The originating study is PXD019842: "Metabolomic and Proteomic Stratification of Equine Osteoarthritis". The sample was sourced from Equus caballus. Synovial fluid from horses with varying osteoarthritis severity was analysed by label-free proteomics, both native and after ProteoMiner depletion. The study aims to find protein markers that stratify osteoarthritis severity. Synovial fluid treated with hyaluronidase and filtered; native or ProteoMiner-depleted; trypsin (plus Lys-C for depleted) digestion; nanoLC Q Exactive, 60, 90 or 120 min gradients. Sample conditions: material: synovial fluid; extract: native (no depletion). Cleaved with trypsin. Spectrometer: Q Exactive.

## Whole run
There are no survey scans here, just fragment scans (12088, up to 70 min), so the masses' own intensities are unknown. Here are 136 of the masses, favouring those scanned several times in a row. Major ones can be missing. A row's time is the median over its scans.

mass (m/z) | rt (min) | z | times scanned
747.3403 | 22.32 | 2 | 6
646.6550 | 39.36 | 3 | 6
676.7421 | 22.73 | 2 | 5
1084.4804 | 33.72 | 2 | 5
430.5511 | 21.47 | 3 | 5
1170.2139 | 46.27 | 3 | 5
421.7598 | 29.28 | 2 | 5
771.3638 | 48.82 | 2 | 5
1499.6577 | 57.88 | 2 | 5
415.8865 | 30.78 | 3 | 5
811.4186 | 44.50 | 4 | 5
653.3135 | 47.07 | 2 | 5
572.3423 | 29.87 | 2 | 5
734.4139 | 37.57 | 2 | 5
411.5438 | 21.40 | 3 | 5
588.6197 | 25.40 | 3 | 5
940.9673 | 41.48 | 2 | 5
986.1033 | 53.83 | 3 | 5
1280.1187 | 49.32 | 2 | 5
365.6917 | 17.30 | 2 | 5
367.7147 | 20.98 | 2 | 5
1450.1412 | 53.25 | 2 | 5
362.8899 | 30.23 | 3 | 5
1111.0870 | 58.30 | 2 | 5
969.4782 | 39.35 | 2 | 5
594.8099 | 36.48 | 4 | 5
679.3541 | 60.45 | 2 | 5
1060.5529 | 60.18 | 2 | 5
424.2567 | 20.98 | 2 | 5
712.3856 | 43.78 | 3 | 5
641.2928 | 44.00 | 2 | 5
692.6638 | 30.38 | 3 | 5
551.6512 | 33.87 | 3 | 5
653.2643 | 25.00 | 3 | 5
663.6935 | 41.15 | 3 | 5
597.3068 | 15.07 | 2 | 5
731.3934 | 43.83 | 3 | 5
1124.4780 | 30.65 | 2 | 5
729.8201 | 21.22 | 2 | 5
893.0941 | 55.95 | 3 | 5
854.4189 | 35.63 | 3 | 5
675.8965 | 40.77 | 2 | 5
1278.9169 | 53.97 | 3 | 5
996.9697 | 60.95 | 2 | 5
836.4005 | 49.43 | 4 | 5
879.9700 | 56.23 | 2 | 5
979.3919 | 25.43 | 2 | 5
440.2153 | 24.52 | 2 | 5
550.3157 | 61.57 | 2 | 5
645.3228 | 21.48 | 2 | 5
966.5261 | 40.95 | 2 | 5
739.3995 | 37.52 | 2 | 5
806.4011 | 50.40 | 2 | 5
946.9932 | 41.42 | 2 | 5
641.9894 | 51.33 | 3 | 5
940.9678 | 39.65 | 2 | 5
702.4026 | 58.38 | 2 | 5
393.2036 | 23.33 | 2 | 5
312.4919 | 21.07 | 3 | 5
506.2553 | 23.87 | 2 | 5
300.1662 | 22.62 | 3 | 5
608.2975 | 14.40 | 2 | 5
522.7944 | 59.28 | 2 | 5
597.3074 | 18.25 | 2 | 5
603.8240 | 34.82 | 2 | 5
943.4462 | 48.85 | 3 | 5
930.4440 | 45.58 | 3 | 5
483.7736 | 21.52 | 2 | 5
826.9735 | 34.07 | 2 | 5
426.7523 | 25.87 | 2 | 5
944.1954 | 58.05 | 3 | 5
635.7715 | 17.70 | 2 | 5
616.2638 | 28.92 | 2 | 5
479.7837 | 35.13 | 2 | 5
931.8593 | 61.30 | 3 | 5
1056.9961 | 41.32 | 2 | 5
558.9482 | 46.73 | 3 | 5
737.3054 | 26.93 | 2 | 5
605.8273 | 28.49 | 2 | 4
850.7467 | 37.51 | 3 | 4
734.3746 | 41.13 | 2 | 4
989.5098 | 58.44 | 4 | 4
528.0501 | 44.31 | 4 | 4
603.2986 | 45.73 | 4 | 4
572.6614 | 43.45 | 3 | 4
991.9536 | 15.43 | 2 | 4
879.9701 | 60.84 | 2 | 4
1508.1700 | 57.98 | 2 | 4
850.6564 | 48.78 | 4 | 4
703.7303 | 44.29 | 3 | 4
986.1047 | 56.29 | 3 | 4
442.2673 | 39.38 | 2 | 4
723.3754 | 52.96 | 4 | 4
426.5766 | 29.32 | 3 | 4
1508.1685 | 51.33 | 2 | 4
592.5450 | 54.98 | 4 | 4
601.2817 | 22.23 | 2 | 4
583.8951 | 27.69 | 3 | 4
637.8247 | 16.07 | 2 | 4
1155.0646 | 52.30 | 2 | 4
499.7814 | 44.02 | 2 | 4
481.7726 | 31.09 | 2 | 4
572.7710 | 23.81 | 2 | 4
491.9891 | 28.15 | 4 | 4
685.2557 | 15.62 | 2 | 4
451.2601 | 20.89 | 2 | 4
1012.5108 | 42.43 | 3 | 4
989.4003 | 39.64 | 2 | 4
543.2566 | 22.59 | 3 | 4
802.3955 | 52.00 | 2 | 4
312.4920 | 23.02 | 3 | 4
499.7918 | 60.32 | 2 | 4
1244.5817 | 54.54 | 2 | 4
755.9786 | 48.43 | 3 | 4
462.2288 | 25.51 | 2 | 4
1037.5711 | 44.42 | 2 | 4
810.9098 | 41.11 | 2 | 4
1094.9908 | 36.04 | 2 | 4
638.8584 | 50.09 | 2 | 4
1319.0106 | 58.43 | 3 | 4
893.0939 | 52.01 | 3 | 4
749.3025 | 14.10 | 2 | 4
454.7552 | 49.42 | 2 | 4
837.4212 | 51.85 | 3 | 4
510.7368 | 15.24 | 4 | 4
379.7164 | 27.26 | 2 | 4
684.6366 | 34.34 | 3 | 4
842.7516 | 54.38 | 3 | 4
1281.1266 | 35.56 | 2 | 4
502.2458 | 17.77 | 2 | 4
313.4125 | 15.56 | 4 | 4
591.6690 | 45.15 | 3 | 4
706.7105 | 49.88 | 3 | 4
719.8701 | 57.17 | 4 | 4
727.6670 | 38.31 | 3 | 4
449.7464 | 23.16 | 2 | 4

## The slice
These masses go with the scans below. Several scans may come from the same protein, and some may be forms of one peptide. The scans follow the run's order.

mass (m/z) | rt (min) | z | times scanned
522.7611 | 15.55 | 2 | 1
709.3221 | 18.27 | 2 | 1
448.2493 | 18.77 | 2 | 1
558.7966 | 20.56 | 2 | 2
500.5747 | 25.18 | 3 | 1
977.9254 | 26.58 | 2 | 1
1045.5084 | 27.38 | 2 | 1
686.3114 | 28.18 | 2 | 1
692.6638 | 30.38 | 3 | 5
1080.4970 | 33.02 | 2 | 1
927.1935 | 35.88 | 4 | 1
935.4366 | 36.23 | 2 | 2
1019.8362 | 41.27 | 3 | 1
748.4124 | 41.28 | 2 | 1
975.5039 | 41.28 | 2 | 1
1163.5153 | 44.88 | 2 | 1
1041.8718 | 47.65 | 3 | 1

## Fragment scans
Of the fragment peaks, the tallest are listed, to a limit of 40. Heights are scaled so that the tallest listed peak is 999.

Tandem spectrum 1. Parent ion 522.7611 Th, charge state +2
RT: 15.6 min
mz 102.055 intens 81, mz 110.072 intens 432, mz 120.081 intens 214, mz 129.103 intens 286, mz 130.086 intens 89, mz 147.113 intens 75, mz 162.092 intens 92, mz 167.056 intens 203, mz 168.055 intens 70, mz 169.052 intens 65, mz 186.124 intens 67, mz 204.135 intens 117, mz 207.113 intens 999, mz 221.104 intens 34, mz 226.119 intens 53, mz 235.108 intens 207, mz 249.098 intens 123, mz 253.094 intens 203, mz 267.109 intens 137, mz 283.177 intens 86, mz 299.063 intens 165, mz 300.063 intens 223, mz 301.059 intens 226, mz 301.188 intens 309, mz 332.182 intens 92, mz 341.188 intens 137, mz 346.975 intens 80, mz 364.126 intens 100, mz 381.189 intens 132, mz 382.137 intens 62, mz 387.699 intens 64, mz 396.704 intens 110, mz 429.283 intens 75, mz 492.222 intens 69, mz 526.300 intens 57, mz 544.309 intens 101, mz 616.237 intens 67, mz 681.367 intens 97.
Peaks accounted for: y1+ 147.11, y2+ 204.14, y3+ 301.19, y4+ 429.28, y5+ 544.31, y6+ 681.37, y6++ 341.19, b2+ 235.11, b5+ 616.24, y1-H2O+ 129.10, y1-NH3+ 130.09, y2-H2O+ 186.12, y3-H2O+ 283.18, y5-H2O+ 526.30, y6-H2O++ 332.18, y7-H2O++ 396.70, a2+ 207.11, internal EH-H2O 249.10, internal HD 253.09, internal EH 267.11, internal EHD-H2O 364.13, internal HDK 381.19, internal EHD 382.14, immonium E 102.06, immonium H 110.07, immonium F 120.08
Best candidate: SFEHDKPGK, very strong, 99%

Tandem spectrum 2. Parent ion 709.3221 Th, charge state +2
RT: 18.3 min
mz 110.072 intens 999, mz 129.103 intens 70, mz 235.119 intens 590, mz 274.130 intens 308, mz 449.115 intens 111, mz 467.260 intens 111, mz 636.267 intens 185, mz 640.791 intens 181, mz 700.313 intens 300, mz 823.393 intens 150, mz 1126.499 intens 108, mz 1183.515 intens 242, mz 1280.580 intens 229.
Peaks accounted for: y8+ 823.39, y11+ 1126.50, y12+ 1183.52, y13+ 1280.58, y13++ 640.79, b2+ 235.12, b13++ 636.27, y1-H2O+ 129.10, b3-H2O+ 274.13, precursor-H2O++ 700.31, immonium H 110.07
Best candidate: HPGSSEPGSDGLQK with a sodium ion in place of a proton (+21.982 Da); the site is not settled, weak, 40%; alternatively anything else, weak, 60%

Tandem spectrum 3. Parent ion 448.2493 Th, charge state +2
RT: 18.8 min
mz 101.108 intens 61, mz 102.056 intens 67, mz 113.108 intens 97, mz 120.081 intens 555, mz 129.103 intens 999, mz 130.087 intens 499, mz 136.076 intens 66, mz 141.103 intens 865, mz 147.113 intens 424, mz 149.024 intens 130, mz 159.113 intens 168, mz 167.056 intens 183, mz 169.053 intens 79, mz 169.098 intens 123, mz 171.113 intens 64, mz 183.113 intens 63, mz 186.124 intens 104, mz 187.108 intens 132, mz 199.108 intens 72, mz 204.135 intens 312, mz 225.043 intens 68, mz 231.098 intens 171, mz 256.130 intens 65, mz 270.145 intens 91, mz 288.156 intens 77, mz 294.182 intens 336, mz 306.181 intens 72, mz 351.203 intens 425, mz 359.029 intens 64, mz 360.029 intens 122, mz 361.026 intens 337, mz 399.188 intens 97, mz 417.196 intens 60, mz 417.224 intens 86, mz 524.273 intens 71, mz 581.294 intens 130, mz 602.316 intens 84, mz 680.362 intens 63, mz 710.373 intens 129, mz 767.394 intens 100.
Peaks accounted for: y1+ 147.11, y2+ 294.18, y4+ 524.27, y6+ 710.37, b1+ 186.12, b5+ 602.32, y1-H2O+ 129.10, y1-NH3+ 130.09, b2-NH3+ 256.13, internal SVT-H2O 270.15, internal SVT 288.16, internal SVTE 417.20, immonium K 101.11, immonium E 102.06, immonium F 120.08
Best candidate: [Carbamidomethyl]-KSVTEFK, weak, 40%; alternatively K[Carbamidomethyl]SVTEFK, very weak, 20%; alternatively anything else, weak, 40%

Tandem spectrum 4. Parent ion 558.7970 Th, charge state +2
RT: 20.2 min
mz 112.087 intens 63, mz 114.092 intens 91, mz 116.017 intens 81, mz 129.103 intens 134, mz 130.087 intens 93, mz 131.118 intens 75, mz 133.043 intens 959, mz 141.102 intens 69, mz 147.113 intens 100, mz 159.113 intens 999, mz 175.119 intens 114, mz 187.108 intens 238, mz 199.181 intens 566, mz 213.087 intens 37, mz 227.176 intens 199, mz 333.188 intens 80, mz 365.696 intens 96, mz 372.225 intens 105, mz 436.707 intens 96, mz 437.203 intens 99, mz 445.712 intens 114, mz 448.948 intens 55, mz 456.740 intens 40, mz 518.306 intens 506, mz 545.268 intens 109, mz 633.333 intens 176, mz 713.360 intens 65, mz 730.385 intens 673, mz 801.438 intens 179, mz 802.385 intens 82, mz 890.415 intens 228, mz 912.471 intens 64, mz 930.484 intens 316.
Peaks accounted for: no ion series assigned
Best candidate: not identified

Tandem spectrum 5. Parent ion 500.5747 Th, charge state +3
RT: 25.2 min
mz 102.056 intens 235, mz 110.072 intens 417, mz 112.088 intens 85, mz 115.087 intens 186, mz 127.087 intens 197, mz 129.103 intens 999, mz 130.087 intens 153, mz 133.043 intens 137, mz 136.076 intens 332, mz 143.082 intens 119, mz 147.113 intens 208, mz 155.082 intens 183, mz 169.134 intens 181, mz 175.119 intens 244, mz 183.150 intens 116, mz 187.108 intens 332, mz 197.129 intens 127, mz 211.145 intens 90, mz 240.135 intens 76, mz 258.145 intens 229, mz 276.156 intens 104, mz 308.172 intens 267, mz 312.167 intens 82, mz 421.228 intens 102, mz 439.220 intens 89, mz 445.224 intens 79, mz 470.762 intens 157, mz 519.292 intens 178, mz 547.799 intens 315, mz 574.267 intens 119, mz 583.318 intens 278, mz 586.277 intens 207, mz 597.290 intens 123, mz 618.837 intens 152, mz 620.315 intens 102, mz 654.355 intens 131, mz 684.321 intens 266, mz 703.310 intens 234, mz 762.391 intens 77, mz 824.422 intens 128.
Peaks accounted for: y1+ 147.11, y2+ 276.16, y3+ 439.22, y5+ 597.29, y6+ 684.32, b4+ 445.22, b5+ 574.27, b6+ 703.31, y1-H2O+ 129.10, y1-NH3+ 130.09, y2-H2O+ 258.15, immonium E 102.06, immonium C(cam) 133.04, immonium Y 136.08
Best candidate: KGVC[Carbamidomethyl]EEISGTYEK, very strong, 99%
Likely also present: VAHPNTAAAAGPVVRPC[Carbamidomethyl]PGR (4+, m/z 500.27): y1+ 175.12, b3+ 308.17, y5+ 586.28, b6+ 620.32, b8+ 762.39

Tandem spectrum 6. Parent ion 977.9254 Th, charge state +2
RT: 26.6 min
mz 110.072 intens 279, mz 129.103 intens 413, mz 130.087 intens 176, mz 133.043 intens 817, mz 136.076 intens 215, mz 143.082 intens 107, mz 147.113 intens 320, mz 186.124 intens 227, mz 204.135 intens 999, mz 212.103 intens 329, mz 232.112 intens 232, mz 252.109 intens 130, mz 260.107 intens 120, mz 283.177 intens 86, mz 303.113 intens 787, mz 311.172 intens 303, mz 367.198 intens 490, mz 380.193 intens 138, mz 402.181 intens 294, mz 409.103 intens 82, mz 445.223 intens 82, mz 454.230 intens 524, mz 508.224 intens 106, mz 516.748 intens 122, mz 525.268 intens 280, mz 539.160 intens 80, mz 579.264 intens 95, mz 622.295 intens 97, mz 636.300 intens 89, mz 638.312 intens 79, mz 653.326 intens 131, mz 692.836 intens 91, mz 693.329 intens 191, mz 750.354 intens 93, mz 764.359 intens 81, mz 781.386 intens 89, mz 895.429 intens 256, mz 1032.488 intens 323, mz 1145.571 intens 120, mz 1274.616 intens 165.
Peaks accounted for: y1+ 147.11, y2+ 204.14, y3+ 367.20, y4+ 454.23, y5+ 525.27, y6+ 653.33, y7+ 781.39, y8+ 895.43, y9+ 1032.49, y9++ 516.75, y10+ 1145.57, y11+ 1274.62, b2+ 143.08, b3+ 303.11, b4+ 402.18, y1-H2O+ 129.10, y1-NH3+ 130.09, y2-H2O+ 186.12, y6-NH3+ 636.30, y7-NH3+ 764.36, y12-H2O++ 692.84, y12-NH3++ 693.33, internal C[Carbamidomethyl]V-CO 232.11, internal HN 252.11, internal C[Carbamidomethyl]V 260.11, internal ELH 380.19, internal C[Trioxidation]QE 409.10, internal HNQQ 508.22, internal C[Carbamidomethyl]VC[Trioxidation]Q 539.16, immonium H 110.07, immonium C(cam) 133.04, immonium Y 136.08
Best candidate: AAC[Carbamidomethyl]VC[Trioxidation]QELHNQQASYGK, strong, 90%

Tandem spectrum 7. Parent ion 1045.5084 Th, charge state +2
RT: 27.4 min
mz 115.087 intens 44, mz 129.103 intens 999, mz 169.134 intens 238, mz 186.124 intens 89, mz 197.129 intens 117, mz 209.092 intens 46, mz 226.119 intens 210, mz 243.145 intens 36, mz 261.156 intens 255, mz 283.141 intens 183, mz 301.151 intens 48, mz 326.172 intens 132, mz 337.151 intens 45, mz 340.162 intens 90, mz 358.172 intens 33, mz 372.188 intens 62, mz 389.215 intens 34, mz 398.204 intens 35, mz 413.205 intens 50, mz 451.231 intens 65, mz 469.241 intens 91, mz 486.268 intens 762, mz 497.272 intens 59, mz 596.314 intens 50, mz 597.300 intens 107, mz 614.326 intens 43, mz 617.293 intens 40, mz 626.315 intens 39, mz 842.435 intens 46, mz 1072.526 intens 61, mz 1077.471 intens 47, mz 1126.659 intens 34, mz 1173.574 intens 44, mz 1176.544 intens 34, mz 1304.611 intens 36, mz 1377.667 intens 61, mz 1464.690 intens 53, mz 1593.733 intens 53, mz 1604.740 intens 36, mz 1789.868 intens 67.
Peaks accounted for: y2+ 261.16, y3+ 389.22, y4+ 486.27, y5+ 614.33, y7+ 842.44, y9+ 1072.53, y10+ 1173.57, y12+ 1377.67, y13+ 1464.69, y14+ 1593.73, y16+ 1789.87, b3+ 301.15, b4+ 398.20, b5+ 497.27, b6+ 626.32, b15+ 1604.74, y1-H2O+ 129.10, y2-H2O+ 243.15, y3-NH3+ 372.19, y4-NH3+ 469.24, y5-NH3+ 597.30, b3-H2O+ 283.14, internal PV-CO 169.13, internal GK 186.12, internal PV 197.13, internal QP 226.12, internal PVE 326.17, internal PQN 340.16, internal PVES 413.21, internal PVESGF 617.29
Best candidate: DGKPVESGFTTEEVQPQNK, very strong, 99%

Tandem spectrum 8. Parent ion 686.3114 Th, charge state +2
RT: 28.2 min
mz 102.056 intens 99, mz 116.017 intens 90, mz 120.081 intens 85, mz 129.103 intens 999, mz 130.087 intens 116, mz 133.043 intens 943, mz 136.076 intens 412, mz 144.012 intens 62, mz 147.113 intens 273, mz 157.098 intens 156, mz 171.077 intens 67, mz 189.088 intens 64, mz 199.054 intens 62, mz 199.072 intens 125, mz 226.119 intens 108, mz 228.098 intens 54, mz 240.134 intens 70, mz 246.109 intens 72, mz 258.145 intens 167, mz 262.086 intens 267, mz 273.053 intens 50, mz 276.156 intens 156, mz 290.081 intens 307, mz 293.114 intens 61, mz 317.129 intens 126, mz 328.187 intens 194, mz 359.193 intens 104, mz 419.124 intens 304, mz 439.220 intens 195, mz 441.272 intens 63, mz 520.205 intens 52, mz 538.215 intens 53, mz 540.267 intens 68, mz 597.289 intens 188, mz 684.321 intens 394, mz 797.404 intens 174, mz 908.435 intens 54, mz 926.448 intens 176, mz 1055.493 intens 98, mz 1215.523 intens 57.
Relative to scan 5, the neutral mass is about 128.09 Da lighter. Recurring here: scan 5's y1+, y2+, y3+, y5+ and y6+. Moved by the same mass: that scan's b4+ to 317.13 (b3+ here).
Peaks accounted for: y1+ 147.11, y2+ 276.16, y3+ 439.22, y4+ 540.27, y5+ 597.29, y6+ 684.32, y7+ 797.40, y8+ 926.45, y9+ 1055.49, y10+ 1215.52, b2+ 157.10, b3+ 317.13, y1-NH3+ 130.09, y2-H2O+ 258.15, y8-H2O+ 908.44, a2+ 129.10, internal SGT-H2O 228.10, internal SGT 246.11, internal C[Carbamidomethyl]E-CO 262.09, internal C[Carbamidomethyl]E 290.08, internal YE 293.11, internal ISGT 359.19, internal C[Carbamidomethyl]EE 419.12, immonium E 102.06, immonium C(cam) 133.04, immonium Y 136.08
Best candidate: GVC[Carbamidomethyl]EEISGTYEK, very strong, 99%

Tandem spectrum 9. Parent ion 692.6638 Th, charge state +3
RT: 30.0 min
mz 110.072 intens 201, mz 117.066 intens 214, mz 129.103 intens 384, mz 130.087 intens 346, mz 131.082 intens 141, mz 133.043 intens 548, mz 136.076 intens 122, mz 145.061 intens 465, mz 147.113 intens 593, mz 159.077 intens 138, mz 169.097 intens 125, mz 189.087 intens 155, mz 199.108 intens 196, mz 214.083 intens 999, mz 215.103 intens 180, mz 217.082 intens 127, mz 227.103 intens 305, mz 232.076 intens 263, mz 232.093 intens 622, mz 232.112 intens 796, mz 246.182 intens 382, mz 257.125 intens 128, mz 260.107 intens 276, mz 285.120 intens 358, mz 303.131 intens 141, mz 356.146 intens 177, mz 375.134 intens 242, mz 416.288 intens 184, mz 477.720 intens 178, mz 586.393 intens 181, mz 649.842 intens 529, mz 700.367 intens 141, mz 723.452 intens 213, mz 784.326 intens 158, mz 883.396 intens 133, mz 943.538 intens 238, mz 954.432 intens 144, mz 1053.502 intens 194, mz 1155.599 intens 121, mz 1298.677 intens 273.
Peaks accounted for: y1+ 147.11, y2+ 246.18, y4+ 416.29, y6+ 586.39, y7+ 723.45, y9+ 943.54, y12+ 1298.68, y12++ 649.84, y13++ 700.37, b2+ 145.06, b3+ 232.09, b4+ 303.13, y1-H2O+ 129.10, y1-NH3+ 130.09, b3-H2O+ 214.08, b4-H2O+ 285.12, a2+ 117.07, internal SA-CO 131.08, internal SA 159.08, internal DT-CO 189.09, internal TP 199.11, internal VD 215.10, internal DT 217.08, internal PE 227.10, internal AC[Carbamidomethyl] 232.08, internal C[Carbamidomethyl]V-CO 232.11, internal C[Carbamidomethyl]V 260.11, internal PEE 356.15, internal C[Carbamidomethyl]VD 375.13, immonium H 110.07, immonium C(cam) 133.04, immonium Y 136.08
Best candidate: SGSAC[Carbamidomethyl]VDTPEEGYHAVAVVK, very strong, 99%

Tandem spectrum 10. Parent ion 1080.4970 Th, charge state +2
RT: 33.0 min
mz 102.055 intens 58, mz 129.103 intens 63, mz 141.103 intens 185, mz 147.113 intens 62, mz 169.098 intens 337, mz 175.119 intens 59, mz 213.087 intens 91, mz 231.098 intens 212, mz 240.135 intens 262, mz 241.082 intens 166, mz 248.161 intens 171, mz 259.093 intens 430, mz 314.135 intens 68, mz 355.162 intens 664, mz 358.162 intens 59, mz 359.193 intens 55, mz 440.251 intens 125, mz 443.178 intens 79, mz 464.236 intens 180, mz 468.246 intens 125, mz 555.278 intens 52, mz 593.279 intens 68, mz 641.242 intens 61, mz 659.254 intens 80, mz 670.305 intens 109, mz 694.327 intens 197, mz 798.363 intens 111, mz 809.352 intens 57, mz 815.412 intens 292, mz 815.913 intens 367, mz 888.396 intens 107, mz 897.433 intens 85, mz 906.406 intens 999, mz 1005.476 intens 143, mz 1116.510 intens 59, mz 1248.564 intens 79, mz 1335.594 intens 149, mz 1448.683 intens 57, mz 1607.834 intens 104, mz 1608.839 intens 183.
Peaks accounted for: y1+ 147.11, y2+ 248.16, y4+ 464.24, y5+ 593.28, y6+ 694.33, y7+ 809.35, y8+ 906.41, y9+ 1005.48, y11+ 1248.56, y12+ 1335.59, y13+ 1448.68, b2+ 259.09, b3+ 358.16, y1-H2O+ 129.10, y3-H2O+ 359.19, y8-H2O+ 888.40, y10-NH3+ 1116.51, b2-H2O+ 241.08, a1+ 102.06, a2+ 231.10, internal PA-CO 141.10, internal PA 169.10, internal PD 213.09, internal PAA 240.14, internal PDT 314.14, internal PAAD 355.16, internal PDTE 443.18, internal PAADL 468.25, internal PAADLS 555.28, internal PDTESE 659.25
Best candidate: EEVPAADLSDQVPDTESETK, very strong, 99%

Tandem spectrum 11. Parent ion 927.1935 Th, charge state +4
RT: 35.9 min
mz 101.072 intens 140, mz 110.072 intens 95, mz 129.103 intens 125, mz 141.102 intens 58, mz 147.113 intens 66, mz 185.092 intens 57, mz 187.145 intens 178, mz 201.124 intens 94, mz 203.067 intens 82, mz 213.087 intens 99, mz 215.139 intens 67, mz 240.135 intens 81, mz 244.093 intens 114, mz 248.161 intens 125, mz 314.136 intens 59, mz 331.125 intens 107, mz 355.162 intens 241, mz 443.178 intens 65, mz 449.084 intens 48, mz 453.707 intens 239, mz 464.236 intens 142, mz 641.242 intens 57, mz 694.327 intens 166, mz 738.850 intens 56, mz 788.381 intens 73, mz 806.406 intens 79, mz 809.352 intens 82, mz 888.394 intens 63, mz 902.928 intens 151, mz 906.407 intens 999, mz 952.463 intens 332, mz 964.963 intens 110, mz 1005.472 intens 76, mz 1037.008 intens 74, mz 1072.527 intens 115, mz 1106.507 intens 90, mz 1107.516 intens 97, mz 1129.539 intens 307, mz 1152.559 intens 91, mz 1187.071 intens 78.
Relative to scan 10, this peptide measures about 1545.77 Da heavier. Shared peaks include scan 10's y1+, y2+, y4+, y6+, y7+, y8+ and y9+.
Peaks accounted for: y1+ 147.11, y2+ 248.16, y4+ 464.24, y6+ 694.33, y7+ 809.35, y8+ 906.41, y8++ 453.71, y9+ 1005.47, b2+ 215.14, b7+ 806.41, b10+ 1106.51, b16++ 902.93, b17++ 952.46, b21++ 1129.54, y1-H2O+ 129.10, y8-H2O+ 888.39, a2+ 187.15, internal DP-CO 185.09, internal LS 201.12, internal SD 203.07, internal DP 213.09, internal PAA 240.14, internal QN[Deamidated] 244.09, internal PDT 314.14, internal SDQ 331.13, internal PAAD 355.16, internal PDTE 443.18, immonium Q 101.07, immonium H 110.07, b10+ isotope 1107.52
Best candidate: TLDPEHLGQN[Deamidated]GVQREEVPAADLSDQVPDTESETK, strong, 85%; alternatively anything else, very weak, 15%

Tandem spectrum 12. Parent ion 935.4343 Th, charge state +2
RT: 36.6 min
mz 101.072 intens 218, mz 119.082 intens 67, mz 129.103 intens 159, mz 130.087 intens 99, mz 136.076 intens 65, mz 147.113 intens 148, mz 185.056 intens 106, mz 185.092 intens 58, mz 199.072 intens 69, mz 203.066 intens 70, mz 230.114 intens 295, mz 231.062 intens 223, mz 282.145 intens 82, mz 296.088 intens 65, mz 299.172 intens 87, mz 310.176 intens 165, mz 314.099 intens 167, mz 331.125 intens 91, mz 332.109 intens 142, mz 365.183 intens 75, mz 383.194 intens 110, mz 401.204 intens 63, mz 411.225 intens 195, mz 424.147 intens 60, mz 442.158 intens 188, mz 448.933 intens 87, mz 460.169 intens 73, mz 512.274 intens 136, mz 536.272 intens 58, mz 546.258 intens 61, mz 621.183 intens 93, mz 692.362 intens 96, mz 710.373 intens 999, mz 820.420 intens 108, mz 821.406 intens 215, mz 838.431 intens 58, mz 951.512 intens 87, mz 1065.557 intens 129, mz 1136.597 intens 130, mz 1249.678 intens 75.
Peaks accounted for: y1+ 147.11, y2+ 310.18, y3+ 411.23, y4+ 512.27, y6+ 710.37, y7+ 838.43, y8+ 951.51, y9+ 1065.56, y10+ 1136.60, y11+ 1249.68, b2+ 231.06, b3+ 332.11, b5+ 621.18, y1-H2O+ 129.10, y1-NH3+ 130.09, y6-H2O+ 692.36, y7-H2O+ 820.42, y7-NH3+ 821.41, b3-H2O+ 314.10, a2+ 203.07, internal LAN 299.17, internal PTTT 401.20, immonium Q 101.07, immonium Y 136.08
Best candidate: DDTEC[Carbamidomethyl]LANLQPTTTYK, very strong, 98%

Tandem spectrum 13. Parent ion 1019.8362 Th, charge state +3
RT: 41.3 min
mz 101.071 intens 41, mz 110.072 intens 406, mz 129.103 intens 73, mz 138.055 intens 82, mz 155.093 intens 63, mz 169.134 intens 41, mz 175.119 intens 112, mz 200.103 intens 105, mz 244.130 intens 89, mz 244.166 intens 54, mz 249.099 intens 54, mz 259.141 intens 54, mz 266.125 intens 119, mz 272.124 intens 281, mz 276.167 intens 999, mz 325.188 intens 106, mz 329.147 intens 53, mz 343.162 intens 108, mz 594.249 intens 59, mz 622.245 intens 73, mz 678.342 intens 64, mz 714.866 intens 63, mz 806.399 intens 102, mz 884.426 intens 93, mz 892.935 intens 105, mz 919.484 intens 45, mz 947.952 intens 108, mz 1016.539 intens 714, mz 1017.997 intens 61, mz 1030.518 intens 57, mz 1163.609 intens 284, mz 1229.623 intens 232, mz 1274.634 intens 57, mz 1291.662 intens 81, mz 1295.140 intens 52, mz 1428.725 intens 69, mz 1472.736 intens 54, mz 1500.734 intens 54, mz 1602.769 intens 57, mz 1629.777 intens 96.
Peaks accounted for: y1+ 175.12, y2+ 276.17, y6+ 678.34, y8+ 806.40, y9+ 919.48, y10+ 1016.54, y11+ 1163.61, y12+ 1291.66, y13+ 1428.73, y13++ 714.87, y19++ 1018.00, y23++ 1229.62, b3+ 272.12, b4+ 343.16, b16+ 1629.78, b18++ 947.95, y2-NH3+ 259.14, y12-NH3+ 1274.63, a3+ 244.13, internal AQ 200.10, internal HQ 266.13, internal PVQ 325.19, internal AQE 329.15, immonium Q 101.07, immonium H 110.07
Best candidate: DGVAQEPVQVGSPTIEHQFPLGAVTSDTR plus a sodium ion in place of a proton (+21.982 Da), site not determined, weak, 40%; alternatively anything else, weak, 60%

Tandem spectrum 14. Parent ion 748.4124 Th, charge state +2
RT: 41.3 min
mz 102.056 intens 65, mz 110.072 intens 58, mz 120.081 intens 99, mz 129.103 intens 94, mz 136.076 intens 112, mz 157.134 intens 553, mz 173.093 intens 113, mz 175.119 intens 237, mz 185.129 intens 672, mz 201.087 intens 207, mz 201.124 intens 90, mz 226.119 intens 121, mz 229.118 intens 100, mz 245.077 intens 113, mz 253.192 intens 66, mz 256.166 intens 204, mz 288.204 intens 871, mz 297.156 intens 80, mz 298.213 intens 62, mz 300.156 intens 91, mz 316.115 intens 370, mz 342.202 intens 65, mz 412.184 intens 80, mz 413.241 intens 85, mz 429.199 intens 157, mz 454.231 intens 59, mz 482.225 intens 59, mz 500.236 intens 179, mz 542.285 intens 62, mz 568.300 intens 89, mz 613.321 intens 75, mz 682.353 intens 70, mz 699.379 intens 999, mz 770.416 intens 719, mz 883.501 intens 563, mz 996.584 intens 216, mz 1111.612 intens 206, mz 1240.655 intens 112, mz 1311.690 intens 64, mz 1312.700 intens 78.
Peaks accounted for: y1+ 175.12, y2+ 288.20, y6+ 699.38, y7+ 770.42, y8+ 883.50, y9+ 996.58, y10+ 1111.61, y11+ 1240.66, y12+ 1311.69, b2+ 185.13, b3+ 256.17, b5+ 500.24, b6+ 613.32, y6-NH3+ 682.35, b5-H2O+ 482.23, a2+ 157.13, internal AE-CO 173.09, internal AE 201.09, internal DL-CO 201.12, internal PQ 226.12, internal DL 229.12, internal ED 245.08, internal APQ 297.16, internal LLA 298.21, internal ADL 300.16, internal AED 316.12, internal DLL 342.20, internal PQAD 412.18, internal DLLA 413.24, internal LAED 429.20, immonium E 102.06, y12+ isotope 1312.70
Best candidate: ALAEDLLAPQADLR, very strong, 99%

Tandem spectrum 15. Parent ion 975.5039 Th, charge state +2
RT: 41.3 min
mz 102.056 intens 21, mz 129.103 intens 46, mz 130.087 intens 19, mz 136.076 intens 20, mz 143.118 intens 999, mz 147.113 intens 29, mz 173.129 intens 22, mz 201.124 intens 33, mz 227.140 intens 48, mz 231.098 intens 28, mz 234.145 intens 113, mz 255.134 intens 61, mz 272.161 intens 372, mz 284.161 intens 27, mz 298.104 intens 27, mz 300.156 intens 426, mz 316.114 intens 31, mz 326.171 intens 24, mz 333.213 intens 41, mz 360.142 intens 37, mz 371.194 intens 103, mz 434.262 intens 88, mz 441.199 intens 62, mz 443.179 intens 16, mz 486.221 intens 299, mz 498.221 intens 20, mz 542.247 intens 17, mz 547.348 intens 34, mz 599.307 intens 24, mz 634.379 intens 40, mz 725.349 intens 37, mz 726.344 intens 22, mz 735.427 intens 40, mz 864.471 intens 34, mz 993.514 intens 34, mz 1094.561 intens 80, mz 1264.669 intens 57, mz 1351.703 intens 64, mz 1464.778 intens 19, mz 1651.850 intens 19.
Peaks accounted for: y1+ 147.11, y2+ 234.15, y3+ 333.21, y4+ 434.26, y5+ 547.35, y6+ 634.38, y7+ 735.43, y8+ 864.47, y9+ 993.51, b2+ 201.12, y1-H2O+ 129.10, y1-NH3+ 130.09, b5-H2O+ 498.22, a2+ 173.13, immonium E 102.06
Best candidate: SLEADLSGIAEETSLTVSK, strong, 95%

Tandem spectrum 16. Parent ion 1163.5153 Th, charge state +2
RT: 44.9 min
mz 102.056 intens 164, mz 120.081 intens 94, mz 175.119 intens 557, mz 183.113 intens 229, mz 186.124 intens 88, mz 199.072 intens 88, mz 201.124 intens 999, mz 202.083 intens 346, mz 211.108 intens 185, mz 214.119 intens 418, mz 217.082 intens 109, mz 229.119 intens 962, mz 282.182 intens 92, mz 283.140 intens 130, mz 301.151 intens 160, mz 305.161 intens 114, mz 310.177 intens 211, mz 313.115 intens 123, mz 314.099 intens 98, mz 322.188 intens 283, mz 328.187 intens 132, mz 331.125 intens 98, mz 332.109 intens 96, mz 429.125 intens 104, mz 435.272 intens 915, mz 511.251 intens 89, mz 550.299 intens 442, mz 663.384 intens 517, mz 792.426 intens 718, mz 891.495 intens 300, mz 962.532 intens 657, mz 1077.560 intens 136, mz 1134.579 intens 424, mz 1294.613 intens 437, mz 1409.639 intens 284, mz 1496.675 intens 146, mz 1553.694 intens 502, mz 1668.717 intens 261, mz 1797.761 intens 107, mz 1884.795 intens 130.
Peaks accounted for: y1+ 175.12, y2+ 322.19, y3+ 435.27, y4+ 550.30, y5+ 663.38, y6+ 792.43, y7+ 891.50, y8+ 962.53, y9+ 1077.56, y10+ 1134.58, y11+ 1294.61, y12+ 1409.64, y13+ 1496.68, y14+ 1553.69, y15+ 1668.72, y16+ 1797.76, y17+ 1884.80, b2+ 229.12, b3+ 328.19, y2-NH3+ 305.16, b2-H2O+ 211.11, b3-H2O+ 310.18, b5-H2O+ 511.25, a1+ 102.06, a2+ 201.12, internal VN-CO 186.12, internal SE-H2O 199.07, internal NS 202.08, internal VN 214.12, internal SE 217.08, internal VNS-H2O 283.14, internal VNS 301.15, internal NSE-H2O 313.12, internal SED-H2O 314.10, internal NSE 331.13, internal SED 332.11, immonium F 120.08
Best candidate: EVVNSEDGSDC[Carbamidomethyl]GDAVELDLFR, very strong, 99%

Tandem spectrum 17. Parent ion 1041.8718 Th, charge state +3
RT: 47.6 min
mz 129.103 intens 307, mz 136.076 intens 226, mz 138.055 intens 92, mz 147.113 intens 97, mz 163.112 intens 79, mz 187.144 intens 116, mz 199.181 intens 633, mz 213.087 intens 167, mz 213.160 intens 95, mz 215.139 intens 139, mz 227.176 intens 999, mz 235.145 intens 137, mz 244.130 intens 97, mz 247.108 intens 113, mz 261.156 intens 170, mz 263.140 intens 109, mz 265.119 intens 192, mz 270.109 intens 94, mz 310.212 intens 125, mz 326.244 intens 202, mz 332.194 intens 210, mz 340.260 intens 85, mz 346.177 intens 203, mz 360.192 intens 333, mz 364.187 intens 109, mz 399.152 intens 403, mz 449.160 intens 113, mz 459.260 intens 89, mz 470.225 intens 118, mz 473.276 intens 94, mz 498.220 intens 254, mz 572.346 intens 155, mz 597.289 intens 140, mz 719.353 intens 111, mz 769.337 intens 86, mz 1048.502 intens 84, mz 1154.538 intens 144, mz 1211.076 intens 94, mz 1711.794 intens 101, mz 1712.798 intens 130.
Peaks accounted for: y1+ 147.11, y2+ 261.16, y3+ 332.19, y6+ 719.35, y15+ 1711.79, y19++ 1048.50, y21++ 1154.54, y22++ 1211.08, b2+ 227.18, b3+ 326.24, y1-H2O+ 129.10, y2-NH3+ 244.13, b5-H2O+ 572.35, a2+ 199.18, internal TI-CO 187.14, internal PD 213.09, internal LV 213.16, internal TI 215.14, internal VY-CO 235.15, internal YT-H2O 247.11, internal VY 263.14, internal YT 265.12, internal PDG 270.11, internal VYT-H2O 346.18, internal VYT 364.19, internal PDGE 399.15, internal PDGEV 498.22, internal PDGEVV 597.29, immonium Y 136.08, y15+ isotope 1712.80
Best candidate: LLVYTILPDGEVVGDSAKYEIENC[Carbamidomethyl]LANK, strong, 90%

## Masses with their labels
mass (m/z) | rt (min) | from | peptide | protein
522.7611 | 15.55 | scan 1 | SFEHDKPGK | PON1
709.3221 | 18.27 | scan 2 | HPGSSEPGSDGLQK and a sodium ion in place of a proton (+21.982 Da), position not fixed by the fragments (only a guess) | FGA, if the peptide is right
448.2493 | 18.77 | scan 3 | [Carbamidomethyl]-KSVTEFK (only a guess) | TF, if the peptide is right
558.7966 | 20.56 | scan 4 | not assigned | -
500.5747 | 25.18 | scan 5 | KGVC[Carbamidomethyl]EEISGTYEK | AMBP
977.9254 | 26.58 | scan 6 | AAC[Carbamidomethyl]VC[Trioxidation]QELHNQQASYGK | TF
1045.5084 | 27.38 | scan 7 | DGKPVESGFTTEEVQPQNK | IGHM
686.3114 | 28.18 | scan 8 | GVC[Carbamidomethyl]EEISGTYEK | AMBP
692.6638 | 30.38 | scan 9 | SGSAC[Carbamidomethyl]VDTPEEGYHAVAVVK | TF
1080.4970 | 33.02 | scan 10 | EEVPAADLSDQVPDTESETK | Complement C3 (A0A9L0RG95)
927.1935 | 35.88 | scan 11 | TLDPEHLGQN[Deamidated]GVQREEVPAADLSDQVPDTESETK | Complement C3 (A0A9L0RG95)
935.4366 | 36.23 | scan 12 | DDTEC[Carbamidomethyl]LANLQPTTTYK | TF (or a close relative)
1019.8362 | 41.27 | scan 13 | DGVAQEPVQVGSPTIEHQFPLGAVTSDTR, carrying a sodium ion in place of a proton (+21.982 Da) at an undetermined site (only a guess) | A1BG, if the peptide is right
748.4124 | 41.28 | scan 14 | ALAEDLLAPQADLR | LRG1
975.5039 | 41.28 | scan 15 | SLEADLSGIAEETSLTVSK | SERPINA1
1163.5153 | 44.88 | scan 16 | EVVNSEDGSDC[Carbamidomethyl]GDAVELDLFR | FGA
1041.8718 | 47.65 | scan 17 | LLVYTILPDGEVVGDSAKYEIENC[Carbamidomethyl]LANK | A2M

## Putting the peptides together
- Scans 5 and 8: 2 peptides of Protein AMBP (AMBP, A0A5F5PEG5). These scans cover residues 88-100 of its 352 residues.
- Scans 6, 9 and 12: 3 peptides of Serotransferrin (TF, P27425). These scans cover residues 437-456, 621-637 and 660-675 of its 706 residues. 1 of the peptides could also come from a close relative. Scan 3 may belong here too.
- Scans 10 and 11: 2 peptides of Complement C3 (C3, A0A9L0RG95). These scans cover residues 1019-1052 of its 1736 residues.